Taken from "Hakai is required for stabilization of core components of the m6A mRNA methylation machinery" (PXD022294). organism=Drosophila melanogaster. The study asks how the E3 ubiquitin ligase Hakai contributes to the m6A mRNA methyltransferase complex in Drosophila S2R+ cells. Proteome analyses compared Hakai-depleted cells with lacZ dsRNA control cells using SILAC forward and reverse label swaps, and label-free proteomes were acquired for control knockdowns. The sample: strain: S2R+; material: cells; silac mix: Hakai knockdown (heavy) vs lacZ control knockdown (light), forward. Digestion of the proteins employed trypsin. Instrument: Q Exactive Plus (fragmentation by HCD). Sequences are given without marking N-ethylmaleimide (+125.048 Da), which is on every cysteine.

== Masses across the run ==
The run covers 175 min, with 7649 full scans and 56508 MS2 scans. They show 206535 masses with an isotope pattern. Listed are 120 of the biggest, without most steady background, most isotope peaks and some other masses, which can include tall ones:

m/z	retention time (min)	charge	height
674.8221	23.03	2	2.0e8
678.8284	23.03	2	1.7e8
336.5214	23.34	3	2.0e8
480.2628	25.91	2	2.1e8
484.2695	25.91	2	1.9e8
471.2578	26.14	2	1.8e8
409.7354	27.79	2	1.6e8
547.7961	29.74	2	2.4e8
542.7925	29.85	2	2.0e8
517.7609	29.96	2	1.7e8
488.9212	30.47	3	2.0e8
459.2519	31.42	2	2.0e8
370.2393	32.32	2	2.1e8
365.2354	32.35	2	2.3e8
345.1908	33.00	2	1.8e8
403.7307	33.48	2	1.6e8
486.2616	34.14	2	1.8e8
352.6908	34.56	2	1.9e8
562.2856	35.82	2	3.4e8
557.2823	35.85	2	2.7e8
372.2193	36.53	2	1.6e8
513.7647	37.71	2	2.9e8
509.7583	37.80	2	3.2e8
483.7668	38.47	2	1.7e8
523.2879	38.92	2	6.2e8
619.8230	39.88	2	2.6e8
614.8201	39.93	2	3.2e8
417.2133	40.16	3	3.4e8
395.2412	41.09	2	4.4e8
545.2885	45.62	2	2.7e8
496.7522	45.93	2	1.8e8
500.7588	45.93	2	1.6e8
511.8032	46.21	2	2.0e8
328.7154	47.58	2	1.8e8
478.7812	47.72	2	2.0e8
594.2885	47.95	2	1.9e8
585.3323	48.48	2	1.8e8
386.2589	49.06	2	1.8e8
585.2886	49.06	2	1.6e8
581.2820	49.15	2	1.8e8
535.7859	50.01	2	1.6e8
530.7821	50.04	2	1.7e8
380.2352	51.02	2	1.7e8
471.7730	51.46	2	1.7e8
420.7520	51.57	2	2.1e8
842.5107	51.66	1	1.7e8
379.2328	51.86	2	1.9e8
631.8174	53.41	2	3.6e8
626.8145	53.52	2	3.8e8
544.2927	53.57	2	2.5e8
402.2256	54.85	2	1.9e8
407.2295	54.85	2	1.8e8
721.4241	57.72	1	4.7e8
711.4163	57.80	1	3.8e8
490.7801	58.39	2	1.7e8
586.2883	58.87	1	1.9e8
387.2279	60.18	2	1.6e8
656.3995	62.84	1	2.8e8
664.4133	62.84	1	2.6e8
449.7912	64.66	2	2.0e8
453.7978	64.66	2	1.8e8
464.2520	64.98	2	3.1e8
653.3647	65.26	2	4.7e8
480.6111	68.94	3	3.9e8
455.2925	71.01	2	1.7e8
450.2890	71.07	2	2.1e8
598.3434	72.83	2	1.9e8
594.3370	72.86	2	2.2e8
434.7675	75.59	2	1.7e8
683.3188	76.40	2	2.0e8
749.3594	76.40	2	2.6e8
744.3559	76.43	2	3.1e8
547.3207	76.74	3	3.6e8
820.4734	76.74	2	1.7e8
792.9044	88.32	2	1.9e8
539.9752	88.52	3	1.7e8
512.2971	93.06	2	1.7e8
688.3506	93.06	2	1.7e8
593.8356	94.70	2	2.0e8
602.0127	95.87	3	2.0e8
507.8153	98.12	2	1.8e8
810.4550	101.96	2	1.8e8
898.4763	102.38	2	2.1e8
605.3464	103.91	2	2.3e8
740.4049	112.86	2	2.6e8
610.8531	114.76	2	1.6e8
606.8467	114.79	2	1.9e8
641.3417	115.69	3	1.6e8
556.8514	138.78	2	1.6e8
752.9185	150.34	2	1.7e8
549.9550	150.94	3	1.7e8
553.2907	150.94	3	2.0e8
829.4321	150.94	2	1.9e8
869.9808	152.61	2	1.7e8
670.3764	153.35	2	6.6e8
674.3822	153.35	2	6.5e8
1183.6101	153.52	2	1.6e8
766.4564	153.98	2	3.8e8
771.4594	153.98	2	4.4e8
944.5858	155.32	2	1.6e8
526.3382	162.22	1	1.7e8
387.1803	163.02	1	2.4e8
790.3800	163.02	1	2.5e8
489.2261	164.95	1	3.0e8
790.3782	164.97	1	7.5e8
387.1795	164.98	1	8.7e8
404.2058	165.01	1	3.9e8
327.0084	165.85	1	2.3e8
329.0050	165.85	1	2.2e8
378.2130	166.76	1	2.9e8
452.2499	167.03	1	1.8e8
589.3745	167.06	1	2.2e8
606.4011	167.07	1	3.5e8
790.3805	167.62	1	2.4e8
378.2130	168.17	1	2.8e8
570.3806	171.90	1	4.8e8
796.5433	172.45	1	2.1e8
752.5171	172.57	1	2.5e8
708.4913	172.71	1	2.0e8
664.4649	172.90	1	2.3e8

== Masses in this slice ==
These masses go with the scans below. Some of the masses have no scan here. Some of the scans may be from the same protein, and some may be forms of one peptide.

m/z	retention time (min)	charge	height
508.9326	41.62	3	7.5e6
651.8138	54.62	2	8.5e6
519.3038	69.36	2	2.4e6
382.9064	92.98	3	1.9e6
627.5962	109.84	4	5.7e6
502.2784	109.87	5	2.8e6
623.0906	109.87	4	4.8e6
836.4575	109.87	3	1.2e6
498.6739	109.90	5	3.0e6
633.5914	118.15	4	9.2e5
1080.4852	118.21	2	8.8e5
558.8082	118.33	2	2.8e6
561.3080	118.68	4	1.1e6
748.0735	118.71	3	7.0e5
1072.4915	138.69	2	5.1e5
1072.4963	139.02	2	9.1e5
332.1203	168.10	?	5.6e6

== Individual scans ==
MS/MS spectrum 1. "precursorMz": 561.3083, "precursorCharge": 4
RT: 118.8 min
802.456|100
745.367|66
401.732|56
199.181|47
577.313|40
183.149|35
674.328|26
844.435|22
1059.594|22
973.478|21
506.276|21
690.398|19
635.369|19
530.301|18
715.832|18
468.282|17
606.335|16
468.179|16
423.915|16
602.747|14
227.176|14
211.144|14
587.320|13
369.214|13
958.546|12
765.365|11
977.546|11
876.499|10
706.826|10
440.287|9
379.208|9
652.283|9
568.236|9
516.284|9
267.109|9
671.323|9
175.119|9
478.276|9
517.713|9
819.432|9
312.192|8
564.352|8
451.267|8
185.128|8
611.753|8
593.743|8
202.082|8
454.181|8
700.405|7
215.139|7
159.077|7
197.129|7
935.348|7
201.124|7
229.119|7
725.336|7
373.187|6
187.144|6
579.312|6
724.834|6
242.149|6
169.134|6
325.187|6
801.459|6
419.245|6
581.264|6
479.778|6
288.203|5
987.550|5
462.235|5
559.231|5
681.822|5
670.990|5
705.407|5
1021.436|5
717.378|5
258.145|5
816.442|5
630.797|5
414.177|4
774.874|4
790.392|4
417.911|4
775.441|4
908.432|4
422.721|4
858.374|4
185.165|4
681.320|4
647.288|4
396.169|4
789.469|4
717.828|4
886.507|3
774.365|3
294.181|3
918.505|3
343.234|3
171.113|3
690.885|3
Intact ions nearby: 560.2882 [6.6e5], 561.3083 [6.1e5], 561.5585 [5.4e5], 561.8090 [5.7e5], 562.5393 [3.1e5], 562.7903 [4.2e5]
Proposed peptide: HEFFLAVEPITGVPVQVHGR[Label:13C(6)15N(4)] (0.99)
From: Protein croquemort (crq, Q27367)
Peak assignments: 802.46 -> y_7; 745.37 -> b_6; 401.73 -> y_7++; 183.15 -> internal PI-CO; 674.33 -> b_5; 844.44 -> b_7; 1059.59 -> y_10; 973.48 -> b_8; 635.37 -> y_12++; 530.30 -> y_10++; 468.28 -> internal PITGV; 606.34 -> y_5; 423.92 -> y_12+++; 211.14 -> internal PI; 369.21 -> internal PITG; 958.55 -> y_9; 379.21 -> y_3; 267.11 -> b_2; 478.28 -> y_4; 312.19 -> internal PIT; 451.27 -> y_8++; 185.13 -> y_1; 215.14 -> internal IT; 159.08 -> internal TG; 197.13 -> internal VP; 201.12 -> internal VE-CO; 229.12 -> internal VE; 373.19 -> b_6++; 187.14 -> internal IT-CO; 242.15 -> y_2; 169.13 -> internal VP-CO; 325.19 -> internal PVQ; 479.78 -> y_9++; 705.41 -> y_6; 258.15 -> internal TGV; 816.44 -> a_7; 414.18 -> b_3; 422.72 -> b_7++; 396.17 -> b_3-H2O; 294.18 -> internal PIT-H2O; 171.11 -> internal AV; 690.89 -> y_13-H2O++

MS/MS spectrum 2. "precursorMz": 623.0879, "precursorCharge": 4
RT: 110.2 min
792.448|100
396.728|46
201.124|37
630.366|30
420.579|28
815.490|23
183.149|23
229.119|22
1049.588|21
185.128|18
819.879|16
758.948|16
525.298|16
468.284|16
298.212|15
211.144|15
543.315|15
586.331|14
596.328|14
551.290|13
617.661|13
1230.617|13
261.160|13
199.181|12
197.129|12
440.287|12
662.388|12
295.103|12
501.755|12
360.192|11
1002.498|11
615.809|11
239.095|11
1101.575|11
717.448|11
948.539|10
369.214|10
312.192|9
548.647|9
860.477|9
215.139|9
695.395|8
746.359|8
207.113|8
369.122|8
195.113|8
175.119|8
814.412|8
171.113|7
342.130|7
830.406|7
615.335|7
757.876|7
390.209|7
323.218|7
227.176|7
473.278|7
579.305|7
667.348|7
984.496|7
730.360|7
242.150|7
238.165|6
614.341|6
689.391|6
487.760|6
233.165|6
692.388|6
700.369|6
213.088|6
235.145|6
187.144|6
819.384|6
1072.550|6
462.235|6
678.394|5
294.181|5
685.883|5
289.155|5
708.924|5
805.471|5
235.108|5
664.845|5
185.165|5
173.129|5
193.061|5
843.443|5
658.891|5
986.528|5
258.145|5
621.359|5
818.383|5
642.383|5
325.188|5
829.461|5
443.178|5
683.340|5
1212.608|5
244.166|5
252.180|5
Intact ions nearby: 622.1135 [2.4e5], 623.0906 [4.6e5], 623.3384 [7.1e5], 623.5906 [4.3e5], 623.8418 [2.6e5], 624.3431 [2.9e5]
Proposed peptide: EKHEFFLAVEPITGVPVQVHGR (0.99)
From: Protein croquemort (crq, Q27367)
Peak assignments: 792.45 -> y_7; 396.73 -> y_7++; 630.37 -> y_12++; 420.58 -> y_12+++; 1049.59 -> y_10; 525.30 -> y_10++; 468.28 -> internal PITGV; 596.33 -> y_5; 551.29 -> b_9++; 1230.62 -> b_10; 501.76 -> b_8++; 1002.50 -> b_8; 615.81 -> b_10++; 1101.58 -> b_9; 948.54 -> y_9; 369.21 -> internal PITG; 312.19 -> internal PIT; 695.40 -> y_6; 175.12 -> y_1; 579.31 -> y_5-NH3; 984.50 -> b_8-H2O; 294.18 -> internal PIT-H2O; 685.88 -> y_13-H2O++; 258.15 -> b_2; 621.36 -> y_12-H2O++; 818.38 -> b_6; 325.19 -> internal PVQ; 1212.61 -> b_10-H2O

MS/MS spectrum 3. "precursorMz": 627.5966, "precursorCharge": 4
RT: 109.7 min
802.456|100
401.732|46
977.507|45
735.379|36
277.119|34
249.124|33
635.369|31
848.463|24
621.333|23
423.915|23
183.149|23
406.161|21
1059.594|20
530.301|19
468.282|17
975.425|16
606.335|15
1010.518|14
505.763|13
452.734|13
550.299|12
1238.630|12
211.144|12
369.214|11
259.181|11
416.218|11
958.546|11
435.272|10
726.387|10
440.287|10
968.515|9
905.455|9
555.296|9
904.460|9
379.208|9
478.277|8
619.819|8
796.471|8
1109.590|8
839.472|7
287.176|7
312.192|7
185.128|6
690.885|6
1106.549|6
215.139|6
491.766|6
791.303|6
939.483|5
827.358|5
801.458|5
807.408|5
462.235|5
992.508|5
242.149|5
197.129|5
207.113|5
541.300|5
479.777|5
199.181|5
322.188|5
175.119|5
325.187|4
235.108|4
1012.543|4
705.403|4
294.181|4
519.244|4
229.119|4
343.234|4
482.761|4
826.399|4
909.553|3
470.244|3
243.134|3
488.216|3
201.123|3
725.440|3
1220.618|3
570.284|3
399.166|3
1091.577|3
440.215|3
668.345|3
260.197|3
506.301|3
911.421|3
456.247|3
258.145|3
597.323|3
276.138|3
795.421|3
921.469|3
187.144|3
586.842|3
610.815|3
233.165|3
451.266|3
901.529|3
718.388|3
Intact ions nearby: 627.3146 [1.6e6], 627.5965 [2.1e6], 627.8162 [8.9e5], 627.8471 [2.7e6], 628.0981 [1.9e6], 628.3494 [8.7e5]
Relative to scan 1, this peptide measures about 265.15 Da heavier. The peaks in common include scan 1's y_7++, y_8++, y_9, y_9++, y_10, y_10++, y_12++ and y_12+++. Shifted by that mass, divided by the ion's charge: scan 1's b_5 to 939.48 (b_7 here), b_6 to 1010.52 (b_8 here), b_6++ to 505.76 (b_8++ here), b_7 to 1109.59 (b_9 here), b_7++ to 555.30 (b_9++ here).
Proposed peptide: EK[Label:13C(6)15N(2)]HEFFLAVEPITGVPVQVHGR[Label:13C(6)15N(4)] (0.99)
From: Protein croquemort (crq, Q27367)
Peak assignments: 802.46 -> y_7; 401.73 -> y_7++; 277.12 -> internal EF; 249.12 -> internal EF-CO; 635.37 -> y_12++; 423.92 -> y_12+++; 183.15 -> internal PI-CO; 1059.59 -> y_10; 530.30 -> y_10++; 468.28 -> internal PITGV; 606.34 -> y_5; 1010.52 -> b_8; 505.76 -> b_8++; 1238.63 -> b_10; 211.14 -> internal PI; 369.21 -> internal PITG; 958.55 -> y_9; 555.30 -> b_9++; 379.21 -> y_3; 478.28 -> y_4; 619.82 -> b_10++; 1109.59 -> b_9; 312.19 -> internal PIT; 185.13 -> y_1; 690.89 -> y_13-H2O++; 215.14 -> internal IT; 939.48 -> b_7; 992.51 -> b_8-H2O; 242.15 -> y_2; 197.13 -> internal VP; 479.78 -> y_9++; 325.19 -> internal PVQ; 705.40 -> y_6; 294.18 -> internal PIT-H2O; 229.12 -> internal VE; 826.40 -> b_6; 470.24 -> b_7++; 201.12 -> internal VE-CO; 1220.62 -> b_10-H2O; 1091.58 -> b_9-H2O; 668.35 -> b_11++; 258.15 -> internal TGV; 276.14 -> b_6+++; 921.47 -> b_7-H2O; 187.14 -> internal IT-CO; 586.84 -> y_11++; 610.82 -> b_10-H2O++; 451.27 -> y_8++; 901.53 -> y_8

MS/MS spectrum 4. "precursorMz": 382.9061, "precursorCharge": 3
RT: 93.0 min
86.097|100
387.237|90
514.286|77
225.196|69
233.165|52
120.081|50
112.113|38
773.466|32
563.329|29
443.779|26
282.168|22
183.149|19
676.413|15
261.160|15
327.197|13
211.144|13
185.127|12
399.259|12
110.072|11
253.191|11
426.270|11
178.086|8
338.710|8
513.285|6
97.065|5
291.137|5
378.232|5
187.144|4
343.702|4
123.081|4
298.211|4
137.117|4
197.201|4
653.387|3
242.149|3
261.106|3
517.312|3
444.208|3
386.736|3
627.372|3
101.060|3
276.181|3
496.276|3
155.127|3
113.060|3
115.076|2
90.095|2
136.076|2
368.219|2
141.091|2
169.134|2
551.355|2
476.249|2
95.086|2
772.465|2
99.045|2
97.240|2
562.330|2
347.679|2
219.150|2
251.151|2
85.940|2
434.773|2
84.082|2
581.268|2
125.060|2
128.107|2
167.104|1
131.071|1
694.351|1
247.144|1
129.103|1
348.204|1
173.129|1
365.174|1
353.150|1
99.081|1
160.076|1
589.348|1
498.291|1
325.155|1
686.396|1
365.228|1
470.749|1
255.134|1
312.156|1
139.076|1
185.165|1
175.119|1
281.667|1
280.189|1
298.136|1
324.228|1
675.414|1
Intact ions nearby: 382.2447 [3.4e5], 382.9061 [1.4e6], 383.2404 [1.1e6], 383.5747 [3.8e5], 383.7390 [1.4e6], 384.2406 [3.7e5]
Proposed peptide: LFLPLHQLR[Label:13C(6)15N(4)] (0.99)
From: Gp150, isoform D (Gp150, Q8MLT4)
Peak assignments: 86.10 -> imm L/I; 387.24 -> y_6++; 233.17 -> a_2; 120.08 -> imm F; 773.47 -> y_6; 563.33 -> y_4; 443.78 -> y_7++; 282.17 -> y_4++; 183.15 -> internal LP-CO; 676.41 -> y_5; 261.16 -> b_2; 211.14 -> internal LP; 185.13 -> y_1; 110.07 -> imm H; 426.27 -> y_3; 338.71 -> y_5++; 298.21 -> y_2; 242.15 -> internal QL; 517.31 -> y_8++; 251.15 -> internal LH; 348.20 -> internal PLH; 589.35 -> internal PLHQL; 324.23 -> internal LPL

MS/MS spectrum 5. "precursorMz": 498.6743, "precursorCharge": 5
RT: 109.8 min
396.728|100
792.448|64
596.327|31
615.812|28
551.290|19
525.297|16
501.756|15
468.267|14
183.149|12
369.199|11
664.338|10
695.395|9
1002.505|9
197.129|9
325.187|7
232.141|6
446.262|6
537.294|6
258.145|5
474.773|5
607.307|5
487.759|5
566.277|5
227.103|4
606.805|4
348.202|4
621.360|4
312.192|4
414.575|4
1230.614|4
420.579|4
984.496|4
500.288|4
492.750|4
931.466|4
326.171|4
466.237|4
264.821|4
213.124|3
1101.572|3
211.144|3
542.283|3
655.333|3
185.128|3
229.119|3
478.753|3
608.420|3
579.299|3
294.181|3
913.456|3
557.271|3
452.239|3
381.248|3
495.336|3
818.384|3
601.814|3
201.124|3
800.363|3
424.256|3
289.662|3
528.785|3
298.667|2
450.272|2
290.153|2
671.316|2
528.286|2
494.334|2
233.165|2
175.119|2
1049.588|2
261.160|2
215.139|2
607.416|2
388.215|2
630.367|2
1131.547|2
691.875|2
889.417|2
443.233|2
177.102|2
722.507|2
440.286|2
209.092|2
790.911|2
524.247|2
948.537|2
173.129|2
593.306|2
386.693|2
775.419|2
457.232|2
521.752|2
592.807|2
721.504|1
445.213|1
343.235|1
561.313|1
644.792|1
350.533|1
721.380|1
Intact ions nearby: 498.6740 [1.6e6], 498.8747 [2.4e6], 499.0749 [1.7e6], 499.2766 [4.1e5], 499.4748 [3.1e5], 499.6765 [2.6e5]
The same neutral mass as scan 2, in a different charge state and at about the same time. The peaks in common include scan 2's y_6, y_7, y_7++, y_9, y_10, y_10++, y_12++ and y_12+++.
Proposed peptide: EKHEFFLAVEPITGVPVQVHGR (0.99)
From: Protein croquemort (crq, Q27367)
Peak assignments: 396.73 -> y_7++; 792.45 -> y_7; 596.33 -> y_5; 615.81 -> b_10++; 551.29 -> b_9++; 525.30 -> y_10++; 501.76 -> b_8++; 468.27 -> y_4; 183.15 -> internal PI-CO; 369.20 -> y_3; 664.34 -> b_11++; 695.40 -> y_6; 1002.51 -> b_8; 197.13 -> internal VP; 325.19 -> internal PVQ; 232.14 -> y_2; 446.26 -> y_8++; 258.15 -> b_2; 474.77 -> y_9++; 607.31 -> b_10-H2O++ 13C; 227.10 -> internal EP; 606.81 -> b_10-H2O++; 348.20 -> y_6++; 621.36 -> y_12-H2O++; 312.19 -> internal PIT; 1230.61 -> b_10; 420.58 -> y_12+++; 984.50 -> b_8-H2O; 492.75 -> b_8-H2O++; 931.47 -> b_7; 326.17 -> internal VEP; 466.24 -> b_7++; 264.82 -> y_7+++; 1101.57 -> b_9; 211.14 -> internal PI; 542.28 -> b_9-H2O++; 655.33 -> b_11-H2O++; 185.13 -> internal LA; 229.12 -> internal VE; 579.30 -> y_5-NH3; 294.18 -> internal PIT-H2O; 913.46 -> b_7-H2O; 818.38 -> b_6; 201.12 -> internal VE-CO; 424.26 -> internal VPVQ; 298.67 -> y_5++; 290.15 -> y_5-NH3++; 671.32 -> b_5; 233.17 -> internal FL-CO; 175.12 -> y_1; 1049.59 -> y_10; 261.16 -> internal FL; 215.14 -> internal IT; 388.22 -> y_7-NH3++; 630.37 -> y_12++; 209.09 -> internal EP-H2O; 790.91 -> b_14-H2O++; 524.25 -> b_4; 948.54 -> y_9; 775.42 -> y_7-NH3; 457.23 -> b_7-H2O++; 561.31 -> internal PVQVH; 350.53 -> y_10+++

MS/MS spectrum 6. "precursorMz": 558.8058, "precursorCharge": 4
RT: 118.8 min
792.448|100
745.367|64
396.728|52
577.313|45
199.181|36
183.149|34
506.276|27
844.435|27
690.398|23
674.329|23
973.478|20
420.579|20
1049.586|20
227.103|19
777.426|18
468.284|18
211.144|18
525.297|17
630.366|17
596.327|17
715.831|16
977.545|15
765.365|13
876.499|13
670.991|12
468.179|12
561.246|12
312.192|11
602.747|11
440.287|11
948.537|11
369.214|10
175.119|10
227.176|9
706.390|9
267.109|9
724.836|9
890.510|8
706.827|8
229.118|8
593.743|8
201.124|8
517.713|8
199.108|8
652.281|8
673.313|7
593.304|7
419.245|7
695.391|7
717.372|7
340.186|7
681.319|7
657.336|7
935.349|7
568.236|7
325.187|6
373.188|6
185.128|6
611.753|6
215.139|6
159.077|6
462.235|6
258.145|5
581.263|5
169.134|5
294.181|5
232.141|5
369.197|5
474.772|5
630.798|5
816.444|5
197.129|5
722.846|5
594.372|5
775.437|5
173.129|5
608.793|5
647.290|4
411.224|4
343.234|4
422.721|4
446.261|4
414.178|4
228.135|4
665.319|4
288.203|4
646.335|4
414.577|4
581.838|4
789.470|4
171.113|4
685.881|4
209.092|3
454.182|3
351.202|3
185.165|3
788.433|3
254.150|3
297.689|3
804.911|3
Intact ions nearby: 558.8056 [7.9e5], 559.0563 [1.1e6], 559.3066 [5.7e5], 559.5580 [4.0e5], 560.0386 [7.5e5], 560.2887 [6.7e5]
Relative to scan 1, this peptide measures about 10.01 Da lighter. The peaks in common include that scan's b_2, b_3, b_5, b_6, b_6++, b_7, b_7++ and b_8. Shifted by that mass: that scan's y_1 to 175.12, y_2 to 232.14, y_3 to 369.20, y_5 to 596.33, y_6 to 695.39.
Proposed peptide: HEFFLAVEPITGVPVQVHGR (0.99)
From: Protein croquemort (crq, Q27367)
Peak assignments: 792.45 -> y_7; 745.37 -> b_6; 396.73 -> y_7++; 183.15 -> internal PI-CO; 844.44 -> b_7; 674.33 -> b_5; 973.48 -> b_8; 420.58 -> y_12+++; 1049.59 -> y_10; 227.10 -> internal EP; 468.28 -> internal PITGV; 211.14 -> internal PI; 525.30 -> y_10++; 630.37 -> y_12++; 596.33 -> y_5; 561.25 -> b_4; 312.19 -> internal PIT; 948.54 -> y_9; 369.21 -> internal PITG; 175.12 -> y_1; 267.11 -> b_2; 229.12 -> internal VE; 201.12 -> internal VE-CO; 199.11 -> internal EP-CO; 695.39 -> y_6; 717.37 -> a_6; 340.19 -> internal EPI; 325.19 -> internal PVQ; 373.19 -> b_6++; 185.13 -> internal LA; 215.14 -> internal IT; 159.08 -> internal TG; 258.15 -> internal TGV; 169.13 -> internal VP-CO; 294.18 -> internal PIT-H2O; 232.14 -> y_2; 369.20 -> y_3; 474.77 -> y_9++; 816.44 -> a_7; 197.13 -> internal VP; 422.72 -> b_7++; 446.26 -> y_8++; 414.18 -> b_3; 228.14 -> internal VQ; 646.34 -> a_5; 581.84 -> y_11++; 171.11 -> internal AV; 685.88 -> y_13-H2O++; 209.09 -> internal EP-H2O; 254.15 -> internal GVP

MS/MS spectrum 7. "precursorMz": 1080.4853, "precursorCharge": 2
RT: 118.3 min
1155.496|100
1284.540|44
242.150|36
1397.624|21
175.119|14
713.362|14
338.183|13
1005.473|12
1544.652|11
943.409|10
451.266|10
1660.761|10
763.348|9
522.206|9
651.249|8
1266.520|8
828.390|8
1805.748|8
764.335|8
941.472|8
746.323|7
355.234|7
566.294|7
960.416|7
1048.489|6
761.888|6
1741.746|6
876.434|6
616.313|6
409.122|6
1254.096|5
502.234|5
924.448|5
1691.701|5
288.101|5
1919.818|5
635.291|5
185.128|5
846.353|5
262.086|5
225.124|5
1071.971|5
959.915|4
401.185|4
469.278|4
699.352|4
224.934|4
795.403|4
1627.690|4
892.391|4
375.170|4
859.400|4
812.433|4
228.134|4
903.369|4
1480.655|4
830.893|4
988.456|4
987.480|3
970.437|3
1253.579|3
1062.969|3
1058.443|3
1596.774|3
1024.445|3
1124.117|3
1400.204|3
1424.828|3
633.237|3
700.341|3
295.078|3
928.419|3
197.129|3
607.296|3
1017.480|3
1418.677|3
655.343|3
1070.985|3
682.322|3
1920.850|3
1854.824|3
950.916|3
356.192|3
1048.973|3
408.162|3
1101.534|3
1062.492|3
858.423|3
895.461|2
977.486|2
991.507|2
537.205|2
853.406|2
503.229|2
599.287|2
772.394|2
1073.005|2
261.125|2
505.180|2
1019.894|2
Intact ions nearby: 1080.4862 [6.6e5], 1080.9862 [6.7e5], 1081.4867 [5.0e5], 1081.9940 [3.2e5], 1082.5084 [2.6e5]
Proposed peptide: IQINM[Oxidation]M[Oxidation]IEPDDDFDIYR (0.99)
From: Protein croquemort (crq, Q27367)
Peak assignments: 1155.50 -> y_9; 1284.54 -> y_10; 242.15 -> b_2; 1397.62 -> y_11; 175.12 -> y_1; 713.36 -> y_5; 338.18 -> y_2; 1005.47 -> b_8; 1544.65 -> y_12; 943.41 -> y_7; 451.27 -> y_3; 763.35 -> b_6; 522.21 -> internal INM[Oxidation]M[Oxidation]; 1266.52 -> y_10-H2O; 828.39 -> y_6; 1805.75 -> y_14; 941.47 -> b_8-CH4SO; 746.32 -> b_6-NH3; 355.23 -> b_3; 566.29 -> y_4; 960.42 -> y_15++ 13C; 1048.49 -> parent-CH4SO++; 1741.75 -> y_14-CH4SO; 876.43 -> b_7; 616.31 -> b_5; 409.12 -> internal NM[Oxidation]M[Oxidation]; 1691.70 -> y_13; 846.35 -> y_13++; 262.09 -> internal NM[Oxidation]; 225.12 -> b_2-NH3; 1071.97 -> parent-NH3++; 959.92 -> y_15++; 469.28 -> b_4; 699.35 -> b_6-CH4SO; 1627.69 -> y_13-CH4SO; 375.17 -> internal INM[Oxidation]; 859.40 -> b_7-NH3; 812.43 -> b_7-CH4SO; 228.13 -> internal IN; 903.37 -> y_14++; 1480.66 -> y_12-CH4SO; 988.46 -> b_8-NH3; 1058.44 -> y_8; 295.08 -> internal M[Oxidation]M[Oxidation]; 1854.82 -> y_15-CH4SO; 950.92 -> y_15-H2O++; 356.19 -> internal QIN; 408.16 -> internal M[Oxidation]M[Oxidation]I; 858.42 -> b_7-H2O; 977.49 -> a_8; 537.21 -> internal M[Oxidation]M[Oxidation]IE; 503.23 -> internal QINM[Oxidation]; 599.29 -> b_5-NH3; 261.13 -> internal M[Oxidation]I

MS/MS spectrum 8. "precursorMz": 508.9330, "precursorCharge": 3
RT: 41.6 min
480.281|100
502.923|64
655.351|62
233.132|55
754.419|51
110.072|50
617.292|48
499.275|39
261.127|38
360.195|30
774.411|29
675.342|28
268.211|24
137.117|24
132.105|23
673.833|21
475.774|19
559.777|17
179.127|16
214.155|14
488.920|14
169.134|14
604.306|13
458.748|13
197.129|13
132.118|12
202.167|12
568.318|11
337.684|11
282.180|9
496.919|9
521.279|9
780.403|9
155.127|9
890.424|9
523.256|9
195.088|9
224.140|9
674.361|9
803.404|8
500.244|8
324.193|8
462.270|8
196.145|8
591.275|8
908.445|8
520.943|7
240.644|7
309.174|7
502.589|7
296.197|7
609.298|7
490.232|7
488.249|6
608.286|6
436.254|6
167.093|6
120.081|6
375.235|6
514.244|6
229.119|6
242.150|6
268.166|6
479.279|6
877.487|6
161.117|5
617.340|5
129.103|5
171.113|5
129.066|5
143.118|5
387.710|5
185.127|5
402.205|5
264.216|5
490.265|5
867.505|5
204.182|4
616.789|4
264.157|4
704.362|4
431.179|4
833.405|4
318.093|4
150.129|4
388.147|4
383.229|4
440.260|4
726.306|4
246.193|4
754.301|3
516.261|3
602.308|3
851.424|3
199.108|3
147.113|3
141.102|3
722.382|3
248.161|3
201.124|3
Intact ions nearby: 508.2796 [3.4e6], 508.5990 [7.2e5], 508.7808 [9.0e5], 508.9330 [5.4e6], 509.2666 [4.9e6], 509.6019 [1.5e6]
Proposed peptide: no peptide assigned

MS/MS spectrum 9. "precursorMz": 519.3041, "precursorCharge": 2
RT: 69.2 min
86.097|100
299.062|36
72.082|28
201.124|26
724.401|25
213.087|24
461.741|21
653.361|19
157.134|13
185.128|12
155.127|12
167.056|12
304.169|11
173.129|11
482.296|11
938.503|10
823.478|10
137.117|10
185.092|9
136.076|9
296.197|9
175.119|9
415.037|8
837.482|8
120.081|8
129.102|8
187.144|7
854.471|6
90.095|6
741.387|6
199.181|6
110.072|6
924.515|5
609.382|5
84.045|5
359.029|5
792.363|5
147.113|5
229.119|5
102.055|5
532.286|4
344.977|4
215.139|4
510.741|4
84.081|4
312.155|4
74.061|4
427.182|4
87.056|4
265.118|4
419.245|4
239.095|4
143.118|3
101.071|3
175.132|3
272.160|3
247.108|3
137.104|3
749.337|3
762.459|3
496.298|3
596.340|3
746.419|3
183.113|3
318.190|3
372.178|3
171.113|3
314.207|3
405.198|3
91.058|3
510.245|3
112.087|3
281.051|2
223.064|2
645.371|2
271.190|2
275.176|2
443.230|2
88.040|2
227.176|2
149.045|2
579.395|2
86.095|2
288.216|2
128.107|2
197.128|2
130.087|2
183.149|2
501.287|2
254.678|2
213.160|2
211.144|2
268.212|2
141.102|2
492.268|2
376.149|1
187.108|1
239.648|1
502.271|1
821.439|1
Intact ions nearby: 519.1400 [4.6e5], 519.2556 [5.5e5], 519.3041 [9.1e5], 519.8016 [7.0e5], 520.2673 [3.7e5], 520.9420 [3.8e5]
Proposed peptide: LSLAGNPISR[Label:13C(6)15N(4)] (0.99)
From: Gp150, isoform D (Gp150, Q8MLT4)
Peak assignments: 86.10 -> imm L/I; 201.12 -> b_2; 724.40 -> y_7; 653.36 -> b_7; 185.13 -> y_1; 173.13 -> a_2; 482.30 -> y_4; 296.20 -> b_3-H2O; 837.48 -> y_8; 924.52 -> y_9; 87.06 -> imm N; 419.25 -> y_8++; 272.16 -> y_2; 596.34 -> y_5; 183.11 -> b_2-H2O; 314.21 -> b_3

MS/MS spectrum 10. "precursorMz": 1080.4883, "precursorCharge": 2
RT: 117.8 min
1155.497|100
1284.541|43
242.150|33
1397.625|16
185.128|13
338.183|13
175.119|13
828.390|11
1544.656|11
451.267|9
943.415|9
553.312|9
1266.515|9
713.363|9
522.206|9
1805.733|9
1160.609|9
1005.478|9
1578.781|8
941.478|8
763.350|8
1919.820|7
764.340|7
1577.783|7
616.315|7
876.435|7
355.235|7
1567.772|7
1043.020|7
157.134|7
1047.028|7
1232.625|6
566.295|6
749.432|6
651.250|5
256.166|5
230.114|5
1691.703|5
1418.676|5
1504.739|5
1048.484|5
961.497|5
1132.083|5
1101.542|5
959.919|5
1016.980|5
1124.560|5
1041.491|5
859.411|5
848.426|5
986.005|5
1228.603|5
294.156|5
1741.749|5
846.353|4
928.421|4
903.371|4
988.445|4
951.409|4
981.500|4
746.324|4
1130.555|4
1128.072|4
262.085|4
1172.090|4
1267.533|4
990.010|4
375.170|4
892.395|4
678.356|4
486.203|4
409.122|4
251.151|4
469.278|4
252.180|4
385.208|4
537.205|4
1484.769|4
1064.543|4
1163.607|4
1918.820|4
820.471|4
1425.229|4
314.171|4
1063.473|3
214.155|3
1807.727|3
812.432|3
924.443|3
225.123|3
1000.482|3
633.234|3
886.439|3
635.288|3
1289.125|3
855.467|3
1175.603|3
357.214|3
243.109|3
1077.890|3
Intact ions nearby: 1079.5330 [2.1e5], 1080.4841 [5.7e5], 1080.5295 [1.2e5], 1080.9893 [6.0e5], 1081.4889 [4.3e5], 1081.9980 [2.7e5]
The same precursor as scan 7 and at about the same time. Recurring here: that scan's y_10, y_11, y_12, y_13, y_13++, y_14, y_14++ and y_15++.
Proposed peptide: IQINM[Oxidation]M[Oxidation]IEPDDDFDIYR (0.99)
From: Protein croquemort (crq, Q27367)
Peak assignments: 1155.50 -> y_9; 1284.54 -> y_10; 242.15 -> b_2; 1397.63 -> y_11; 338.18 -> y_2; 175.12 -> y_1; 828.39 -> y_6; 1544.66 -> y_12; 451.27 -> y_3; 943.42 -> y_7; 713.36 -> y_5; 522.21 -> internal INM[Oxidation]M[Oxidation]; 1805.73 -> y_14; 1005.48 -> b_8; 941.48 -> b_8-CH4SO; 763.35 -> b_6; 1919.82 -> y_15 13C; 616.32 -> b_5; 876.44 -> b_7; 355.24 -> b_3; 566.30 -> y_4; 1691.70 -> y_13; 1048.48 -> parent-CH4SO++; 959.92 -> y_15++; 859.41 -> b_7-NH3; 1741.75 -> y_14-CH4SO; 846.35 -> y_13++; 903.37 -> y_14++; 988.45 -> b_8-NH3; 951.41 -> y_15-NH3++; 746.32 -> b_6-NH3; 262.09 -> internal NM[Oxidation]; 375.17 -> internal INM[Oxidation]; 409.12 -> internal NM[Oxidation]M[Oxidation]; 469.28 -> b_4; 537.21 -> internal M[Oxidation]M[Oxidation]IE; 1918.82 -> y_15; 214.16 -> a_2; 812.43 -> b_7-CH4SO; 225.12 -> b_2-NH3

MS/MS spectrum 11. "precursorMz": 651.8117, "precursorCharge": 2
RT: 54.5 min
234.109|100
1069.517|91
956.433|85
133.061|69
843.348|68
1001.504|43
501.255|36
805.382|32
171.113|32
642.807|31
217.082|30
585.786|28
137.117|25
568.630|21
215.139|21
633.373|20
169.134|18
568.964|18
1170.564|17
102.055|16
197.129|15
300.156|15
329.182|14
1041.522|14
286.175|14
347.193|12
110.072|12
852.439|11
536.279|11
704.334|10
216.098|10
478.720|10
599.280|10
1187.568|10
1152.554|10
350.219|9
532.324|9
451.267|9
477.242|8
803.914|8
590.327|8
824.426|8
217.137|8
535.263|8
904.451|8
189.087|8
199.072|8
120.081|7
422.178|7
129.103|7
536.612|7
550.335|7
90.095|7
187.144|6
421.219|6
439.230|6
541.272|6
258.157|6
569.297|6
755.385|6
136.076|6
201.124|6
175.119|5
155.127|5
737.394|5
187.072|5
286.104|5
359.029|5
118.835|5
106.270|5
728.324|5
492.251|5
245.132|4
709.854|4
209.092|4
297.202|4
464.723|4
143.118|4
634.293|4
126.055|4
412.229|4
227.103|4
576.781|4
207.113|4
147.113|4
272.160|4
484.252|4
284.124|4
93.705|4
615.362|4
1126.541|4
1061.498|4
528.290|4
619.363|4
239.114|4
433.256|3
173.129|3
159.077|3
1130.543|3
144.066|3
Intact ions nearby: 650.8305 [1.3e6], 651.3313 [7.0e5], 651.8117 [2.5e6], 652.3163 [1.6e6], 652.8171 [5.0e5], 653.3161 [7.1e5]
Proposed peptide: RTPEDEDILTN (0.99)
From: Protein croquemort (crq, Q27367)
Peak assignments: 234.11 -> y_2; 1069.52 -> b_9; 956.43 -> b_8; 133.06 -> y_1; 843.35 -> b_7; 642.81 -> parent-H2O++; 217.08 -> y_2-NH3; 585.79 -> b_10++; 215.14 -> internal LT; 1170.56 -> b_10; 102.06 -> imm E; 197.13 -> internal LT-H2O; 329.18 -> y_3-H2O; 1041.52 -> a_9; 347.19 -> y_3; 216.10 -> y_2-H2O; 478.72 -> b_8++; 599.28 -> b_5; 1152.55 -> b_10-H2O; 535.26 -> b_9++; 422.18 -> b_7++; 187.14 -> internal LT-CO; 258.16 -> b_2; 728.32 -> b_6; 209.09 -> internal PE-H2O; 227.10 -> internal PE; 576.78 -> b_10-H2O++; 484.25 -> b_4

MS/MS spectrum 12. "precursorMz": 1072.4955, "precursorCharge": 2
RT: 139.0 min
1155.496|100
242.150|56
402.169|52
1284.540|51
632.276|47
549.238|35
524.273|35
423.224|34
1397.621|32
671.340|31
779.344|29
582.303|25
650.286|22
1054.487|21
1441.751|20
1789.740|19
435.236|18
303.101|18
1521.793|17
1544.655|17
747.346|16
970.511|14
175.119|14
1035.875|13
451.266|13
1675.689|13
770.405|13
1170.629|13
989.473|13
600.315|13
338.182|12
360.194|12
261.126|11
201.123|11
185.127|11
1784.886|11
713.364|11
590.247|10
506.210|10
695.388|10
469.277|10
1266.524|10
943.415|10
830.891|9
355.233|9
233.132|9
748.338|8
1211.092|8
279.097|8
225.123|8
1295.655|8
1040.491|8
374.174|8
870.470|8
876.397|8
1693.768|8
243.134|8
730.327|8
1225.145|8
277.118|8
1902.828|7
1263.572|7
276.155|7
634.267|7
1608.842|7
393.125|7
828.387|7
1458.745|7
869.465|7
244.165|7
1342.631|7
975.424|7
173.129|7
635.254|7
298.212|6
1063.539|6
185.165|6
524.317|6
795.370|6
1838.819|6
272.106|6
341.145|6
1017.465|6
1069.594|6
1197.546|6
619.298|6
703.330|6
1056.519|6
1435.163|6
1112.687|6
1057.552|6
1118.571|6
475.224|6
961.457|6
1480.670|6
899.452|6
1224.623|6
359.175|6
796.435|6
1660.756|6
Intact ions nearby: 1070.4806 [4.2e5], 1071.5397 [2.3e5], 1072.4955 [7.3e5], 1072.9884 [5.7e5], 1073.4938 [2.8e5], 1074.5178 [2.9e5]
Against scan 7, this peptide measures about 15.98 Da lighter. Shared peaks include scan 7's y_3, y_5, y_6, y_7, y_9, y_10, y_11 and y_12. Shifted by that mass: that scan's b_8 to 989.47, y_13 to 1675.69, y_14 to 1789.74.
Proposed peptide: IQINMM[Oxidation]IEPDDDFDIYR (0.99)
From: Protein croquemort (crq, Q27367)
Peak assignments: 1155.50 -> y_9; 242.15 -> b_2; 1284.54 -> y_10; 1397.62 -> y_11; 582.30 -> b_5-H2O; 1789.74 -> y_14; 1544.66 -> y_12; 747.35 -> b_6; 175.12 -> y_1; 451.27 -> y_3; 1675.69 -> y_13; 989.47 -> b_8; 600.32 -> b_5; 338.18 -> y_2; 713.36 -> y_5; 506.21 -> internal INMM[Oxidation]; 469.28 -> b_4; 1266.52 -> y_10-H2O; 943.42 -> y_7; 355.23 -> b_3; 225.12 -> b_2-NH3; 1040.49 -> parent-CH4SO++; 730.33 -> b_6-NH3; 1902.83 -> y_15; 393.13 -> internal NMM[Oxidation]; 828.39 -> y_6; 1838.82 -> y_15-CH4SO; 359.18 -> internal INM; 796.44 -> b_7-CH4SO

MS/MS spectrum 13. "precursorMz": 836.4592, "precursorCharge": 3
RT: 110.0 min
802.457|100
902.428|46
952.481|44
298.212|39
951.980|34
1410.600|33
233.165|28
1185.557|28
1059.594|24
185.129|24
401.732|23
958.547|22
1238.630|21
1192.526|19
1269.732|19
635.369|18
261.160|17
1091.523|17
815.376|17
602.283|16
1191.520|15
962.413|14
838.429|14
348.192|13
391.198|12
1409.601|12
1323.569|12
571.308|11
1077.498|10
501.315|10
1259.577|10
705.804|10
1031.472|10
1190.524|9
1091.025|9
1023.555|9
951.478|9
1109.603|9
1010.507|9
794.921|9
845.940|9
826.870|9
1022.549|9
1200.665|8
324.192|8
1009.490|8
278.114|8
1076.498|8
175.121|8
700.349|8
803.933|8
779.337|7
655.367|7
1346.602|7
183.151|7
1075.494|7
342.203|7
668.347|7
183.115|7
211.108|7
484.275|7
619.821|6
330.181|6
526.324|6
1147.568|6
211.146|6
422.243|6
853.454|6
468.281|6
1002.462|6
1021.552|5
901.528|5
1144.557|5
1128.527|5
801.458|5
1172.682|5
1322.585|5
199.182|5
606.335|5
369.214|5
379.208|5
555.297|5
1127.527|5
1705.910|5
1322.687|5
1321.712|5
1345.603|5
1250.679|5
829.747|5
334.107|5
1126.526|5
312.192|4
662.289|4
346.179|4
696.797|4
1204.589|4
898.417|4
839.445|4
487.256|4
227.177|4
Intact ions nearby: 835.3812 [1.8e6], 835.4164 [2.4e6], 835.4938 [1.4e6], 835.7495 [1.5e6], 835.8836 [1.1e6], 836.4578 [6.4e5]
The same neutral mass as scan 3, in a different charge state and at about the same time. Recurring here: that scan's y_3, y_5, y_7, y_7++, y_8, y_9, y_10 and y_12++.
Proposed peptide: EK[Label:13C(6)15N(2)]HEFFLAVEPITGVPVQVHGR[Label:13C(6)15N(4)] (0.99)
From: Protein croquemort (crq, Q27367)
Peak assignments: 802.46 -> y_7; 1059.59 -> y_10; 185.13 -> y_1; 401.73 -> y_7++; 958.55 -> y_9; 1238.63 -> b_10; 1269.73 -> y_12; 635.37 -> y_12++; 794.92 -> b_14-H2O++; 668.35 -> b_11++; 619.82 -> b_10++; 853.45 -> b_15++; 468.28 -> internal PITGV; 901.53 -> y_8; 1172.68 -> y_11; 606.34 -> y_5; 369.21 -> internal PITG; 379.21 -> y_3; 555.30 -> b_9++; 1705.91 -> b_15; 312.19 -> internal PIT

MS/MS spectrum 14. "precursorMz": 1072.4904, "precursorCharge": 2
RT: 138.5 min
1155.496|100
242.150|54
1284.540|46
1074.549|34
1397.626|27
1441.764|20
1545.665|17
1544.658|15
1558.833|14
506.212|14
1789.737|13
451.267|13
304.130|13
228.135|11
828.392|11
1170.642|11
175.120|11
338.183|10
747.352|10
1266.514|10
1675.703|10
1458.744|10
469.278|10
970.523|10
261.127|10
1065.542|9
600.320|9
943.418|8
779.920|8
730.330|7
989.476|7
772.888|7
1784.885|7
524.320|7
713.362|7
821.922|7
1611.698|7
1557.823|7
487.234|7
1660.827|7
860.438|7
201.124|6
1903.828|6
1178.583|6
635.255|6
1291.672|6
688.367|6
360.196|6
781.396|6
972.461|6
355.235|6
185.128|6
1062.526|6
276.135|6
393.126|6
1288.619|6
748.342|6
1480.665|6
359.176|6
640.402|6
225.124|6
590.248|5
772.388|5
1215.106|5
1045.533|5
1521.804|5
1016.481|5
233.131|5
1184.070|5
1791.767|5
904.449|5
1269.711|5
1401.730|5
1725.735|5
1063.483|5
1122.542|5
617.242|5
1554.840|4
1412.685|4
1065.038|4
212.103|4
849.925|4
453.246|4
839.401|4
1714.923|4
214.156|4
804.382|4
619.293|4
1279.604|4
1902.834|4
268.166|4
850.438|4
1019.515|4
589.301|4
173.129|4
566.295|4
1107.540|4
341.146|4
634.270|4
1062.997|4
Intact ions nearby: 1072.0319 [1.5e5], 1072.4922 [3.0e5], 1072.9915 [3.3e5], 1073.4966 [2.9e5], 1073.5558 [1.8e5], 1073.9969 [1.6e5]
Same precursor as scan 12. Recurring here: that scan's y_7, y_9, y_10, y_11, y_12, y_13, y_14 and y_15.
Proposed peptide: IQINMM[Oxidation]IEPDDDFDIYR (0.99)
From: Protein croquemort (crq, Q27367)
Peak assignments: 1155.50 -> y_9; 242.15 -> b_2; 1284.54 -> y_10; 1397.63 -> y_11; 1545.67 -> y_12 13C; 1544.66 -> y_12; 506.21 -> internal INMM[Oxidation]; 1789.74 -> y_14; 451.27 -> y_3; 228.14 -> internal IN; 828.39 -> y_6; 175.12 -> y_1; 338.18 -> y_2; 747.35 -> b_6; 1675.70 -> y_13; 469.28 -> b_4; 261.13 -> internal M[Oxidation]I; 600.32 -> b_5; 943.42 -> y_7; 730.33 -> b_6-NH3; 989.48 -> b_8; 713.36 -> y_5; 1611.70 -> y_13-CH4SO; 487.23 -> internal QINM; 860.44 -> b_7; 1903.83 -> y_15 13C; 972.46 -> b_8-NH3; 355.24 -> b_3; 393.13 -> internal NMM[Oxidation]; 1480.67 -> y_12-CH4SO; 359.18 -> internal INM; 225.12 -> b_2-NH3; 233.13 -> internal M[Oxidation]I-CO; 1063.48 -> parent-H2O++; 214.16 -> a_2; 1902.83 -> y_15; 566.30 -> y_4

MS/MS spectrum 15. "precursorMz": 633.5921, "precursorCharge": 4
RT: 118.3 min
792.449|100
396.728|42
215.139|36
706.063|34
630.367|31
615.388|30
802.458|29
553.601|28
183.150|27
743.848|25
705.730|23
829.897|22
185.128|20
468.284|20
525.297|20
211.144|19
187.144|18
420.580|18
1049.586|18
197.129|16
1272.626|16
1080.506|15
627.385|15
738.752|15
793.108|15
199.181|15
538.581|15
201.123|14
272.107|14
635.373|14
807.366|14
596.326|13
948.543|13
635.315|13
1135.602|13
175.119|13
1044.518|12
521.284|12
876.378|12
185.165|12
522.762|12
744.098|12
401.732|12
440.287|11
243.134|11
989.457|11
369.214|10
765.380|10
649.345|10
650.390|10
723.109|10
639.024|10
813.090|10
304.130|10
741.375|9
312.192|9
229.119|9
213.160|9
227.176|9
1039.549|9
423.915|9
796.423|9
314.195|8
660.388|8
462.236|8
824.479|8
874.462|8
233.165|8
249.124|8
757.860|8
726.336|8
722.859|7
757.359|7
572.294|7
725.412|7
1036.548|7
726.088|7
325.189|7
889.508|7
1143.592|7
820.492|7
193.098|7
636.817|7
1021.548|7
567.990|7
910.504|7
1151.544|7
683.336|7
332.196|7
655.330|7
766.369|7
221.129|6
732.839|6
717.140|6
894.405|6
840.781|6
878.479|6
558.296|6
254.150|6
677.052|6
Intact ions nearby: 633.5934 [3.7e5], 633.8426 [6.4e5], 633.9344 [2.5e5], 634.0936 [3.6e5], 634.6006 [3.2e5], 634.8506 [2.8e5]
Proposed peptide: no peptide assigned

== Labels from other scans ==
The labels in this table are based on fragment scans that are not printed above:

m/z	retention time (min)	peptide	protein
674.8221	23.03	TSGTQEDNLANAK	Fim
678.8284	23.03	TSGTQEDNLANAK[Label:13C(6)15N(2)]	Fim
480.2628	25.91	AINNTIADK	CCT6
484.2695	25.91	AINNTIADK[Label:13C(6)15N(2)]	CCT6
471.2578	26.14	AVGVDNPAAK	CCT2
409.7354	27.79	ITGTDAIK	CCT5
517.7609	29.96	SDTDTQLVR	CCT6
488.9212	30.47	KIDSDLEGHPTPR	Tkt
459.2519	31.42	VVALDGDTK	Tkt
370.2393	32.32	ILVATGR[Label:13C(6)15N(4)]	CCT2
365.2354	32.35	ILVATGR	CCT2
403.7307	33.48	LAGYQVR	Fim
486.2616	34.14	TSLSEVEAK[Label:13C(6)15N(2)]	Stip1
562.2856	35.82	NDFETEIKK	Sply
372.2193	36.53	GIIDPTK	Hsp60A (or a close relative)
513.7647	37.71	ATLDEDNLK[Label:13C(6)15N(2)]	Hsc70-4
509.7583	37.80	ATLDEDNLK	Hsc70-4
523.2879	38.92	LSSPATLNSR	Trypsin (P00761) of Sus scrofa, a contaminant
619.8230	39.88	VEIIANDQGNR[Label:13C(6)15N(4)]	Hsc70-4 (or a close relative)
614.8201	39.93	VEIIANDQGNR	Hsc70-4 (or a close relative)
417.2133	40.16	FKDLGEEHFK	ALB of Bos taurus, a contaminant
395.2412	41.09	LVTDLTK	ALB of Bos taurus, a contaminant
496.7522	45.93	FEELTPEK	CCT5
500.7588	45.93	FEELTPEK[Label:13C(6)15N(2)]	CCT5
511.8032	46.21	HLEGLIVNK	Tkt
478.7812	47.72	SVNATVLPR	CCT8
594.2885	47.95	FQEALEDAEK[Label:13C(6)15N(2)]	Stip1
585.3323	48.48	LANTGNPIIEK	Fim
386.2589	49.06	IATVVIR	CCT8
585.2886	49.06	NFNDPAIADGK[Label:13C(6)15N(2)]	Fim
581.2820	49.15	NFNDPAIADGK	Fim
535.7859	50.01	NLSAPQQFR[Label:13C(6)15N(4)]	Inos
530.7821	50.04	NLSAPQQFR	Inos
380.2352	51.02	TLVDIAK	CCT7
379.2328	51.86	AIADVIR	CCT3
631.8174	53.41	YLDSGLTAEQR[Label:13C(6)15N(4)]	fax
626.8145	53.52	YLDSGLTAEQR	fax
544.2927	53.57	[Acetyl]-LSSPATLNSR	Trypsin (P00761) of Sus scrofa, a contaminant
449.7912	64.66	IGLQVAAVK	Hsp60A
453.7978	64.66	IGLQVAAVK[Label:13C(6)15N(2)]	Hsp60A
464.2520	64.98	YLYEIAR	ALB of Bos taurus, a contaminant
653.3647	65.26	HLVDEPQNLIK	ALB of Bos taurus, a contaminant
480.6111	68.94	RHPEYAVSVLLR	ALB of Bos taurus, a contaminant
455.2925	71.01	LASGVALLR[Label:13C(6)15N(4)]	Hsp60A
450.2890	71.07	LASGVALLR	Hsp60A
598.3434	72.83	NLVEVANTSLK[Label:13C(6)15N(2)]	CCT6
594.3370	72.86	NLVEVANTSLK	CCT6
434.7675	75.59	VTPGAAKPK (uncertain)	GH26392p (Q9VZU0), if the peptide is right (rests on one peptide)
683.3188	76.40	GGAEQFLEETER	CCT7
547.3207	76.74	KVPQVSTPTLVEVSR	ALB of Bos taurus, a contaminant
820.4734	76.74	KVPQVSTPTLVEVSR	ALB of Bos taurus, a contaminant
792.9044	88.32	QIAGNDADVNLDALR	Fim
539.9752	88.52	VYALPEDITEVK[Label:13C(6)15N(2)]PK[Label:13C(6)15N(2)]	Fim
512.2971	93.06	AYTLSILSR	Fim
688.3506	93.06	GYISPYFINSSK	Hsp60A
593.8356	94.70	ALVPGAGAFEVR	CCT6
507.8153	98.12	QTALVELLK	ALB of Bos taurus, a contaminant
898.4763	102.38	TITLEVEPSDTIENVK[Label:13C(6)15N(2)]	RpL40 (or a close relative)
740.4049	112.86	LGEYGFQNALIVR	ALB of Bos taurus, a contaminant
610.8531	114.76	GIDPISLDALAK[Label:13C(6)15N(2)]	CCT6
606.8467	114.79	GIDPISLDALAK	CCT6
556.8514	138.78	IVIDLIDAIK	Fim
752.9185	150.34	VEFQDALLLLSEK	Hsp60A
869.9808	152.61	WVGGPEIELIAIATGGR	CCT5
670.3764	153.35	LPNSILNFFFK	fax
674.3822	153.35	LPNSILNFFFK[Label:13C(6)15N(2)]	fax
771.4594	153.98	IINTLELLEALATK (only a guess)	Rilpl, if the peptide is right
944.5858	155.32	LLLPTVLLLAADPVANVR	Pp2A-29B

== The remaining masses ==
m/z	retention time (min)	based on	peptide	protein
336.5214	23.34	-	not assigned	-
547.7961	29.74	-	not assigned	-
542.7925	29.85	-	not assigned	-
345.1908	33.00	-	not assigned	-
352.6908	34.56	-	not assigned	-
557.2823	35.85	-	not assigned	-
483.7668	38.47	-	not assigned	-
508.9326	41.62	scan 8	not assigned	-
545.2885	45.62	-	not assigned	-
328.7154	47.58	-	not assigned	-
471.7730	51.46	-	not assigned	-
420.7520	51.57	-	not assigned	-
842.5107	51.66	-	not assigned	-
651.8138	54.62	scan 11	RTPEDEDILTN	crq
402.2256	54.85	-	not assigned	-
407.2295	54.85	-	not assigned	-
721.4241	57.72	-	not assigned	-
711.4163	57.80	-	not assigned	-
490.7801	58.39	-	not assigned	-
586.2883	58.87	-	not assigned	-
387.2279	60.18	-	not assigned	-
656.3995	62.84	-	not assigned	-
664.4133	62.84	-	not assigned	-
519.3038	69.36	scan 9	LSLAGNPISR[Label:13C(6)15N(4)]	Gp150
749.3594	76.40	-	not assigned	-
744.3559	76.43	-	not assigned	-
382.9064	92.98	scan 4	LFLPLHQLR[Label:13C(6)15N(4)]	Gp150
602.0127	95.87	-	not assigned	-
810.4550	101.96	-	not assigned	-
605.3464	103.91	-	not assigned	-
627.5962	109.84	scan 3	EK[Label:13C(6)15N(2)]HEFFLAVEPITGVPVQVHGR[Label:13C(6)15N(4)]	crq
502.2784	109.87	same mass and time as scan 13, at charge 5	EK[Label:13C(6)15N(2)]HEFFLAVEPITGVPVQVHGR[Label:13C(6)15N(4)]	crq
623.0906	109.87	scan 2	EKHEFFLAVEPITGVPVQVHGR	crq
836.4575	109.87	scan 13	EK[Label:13C(6)15N(2)]HEFFLAVEPITGVPVQVHGR[Label:13C(6)15N(4)]	crq
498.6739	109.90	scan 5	EKHEFFLAVEPITGVPVQVHGR	crq
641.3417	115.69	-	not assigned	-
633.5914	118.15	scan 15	not assigned	-
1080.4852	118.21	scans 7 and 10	IQINM[Oxidation]M[Oxidation]IEPDDDFDIYR	crq
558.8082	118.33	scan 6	HEFFLAVEPITGVPVQVHGR	crq
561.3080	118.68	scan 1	HEFFLAVEPITGVPVQVHGR[Label:13C(6)15N(4)]	crq
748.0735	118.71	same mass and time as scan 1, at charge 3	HEFFLAVEPITGVPVQVHGR[Label:13C(6)15N(4)]	crq
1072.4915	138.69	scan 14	IQINMM[Oxidation]IEPDDDFDIYR	crq
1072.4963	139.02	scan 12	IQINMM[Oxidation]IEPDDDFDIYR	crq
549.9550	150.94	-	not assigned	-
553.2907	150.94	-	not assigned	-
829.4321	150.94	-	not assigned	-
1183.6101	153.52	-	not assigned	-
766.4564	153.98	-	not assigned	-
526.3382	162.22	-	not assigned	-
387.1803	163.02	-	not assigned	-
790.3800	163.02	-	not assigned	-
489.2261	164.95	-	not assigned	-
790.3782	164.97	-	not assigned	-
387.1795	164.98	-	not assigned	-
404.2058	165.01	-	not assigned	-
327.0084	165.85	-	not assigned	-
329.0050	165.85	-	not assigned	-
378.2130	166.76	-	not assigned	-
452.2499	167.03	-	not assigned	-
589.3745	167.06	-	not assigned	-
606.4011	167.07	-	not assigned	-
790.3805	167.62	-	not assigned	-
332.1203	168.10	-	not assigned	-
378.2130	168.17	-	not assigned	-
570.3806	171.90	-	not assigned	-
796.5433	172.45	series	probably an ethoxylated polymer, in a series 44.026 Da apart in neutral mass	-
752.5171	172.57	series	probably an ethoxylated polymer, in a series 44.026 Da apart in neutral mass	-
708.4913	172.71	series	probably an ethoxylated polymer, in a series 44.026 Da apart in neutral mass	-
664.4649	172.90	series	probably an ethoxylated polymer, in a series 44.026 Da apart in neutral mass	-

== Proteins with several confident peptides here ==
- Scans 1, 2, 3, 5, 6, 7, 10, 11, 12, 13 and 14: 4 peptides of Protein croquemort (crq, Q27367). These scans cover residues 377-415 and 481-491 of its 491 residues.
- Scans 4 and 9: 2 peptides of Gp150, isoform D (Gp150, Q8MLT4). These scans cover residues 659-668 and 673-681 of its 1076 residues.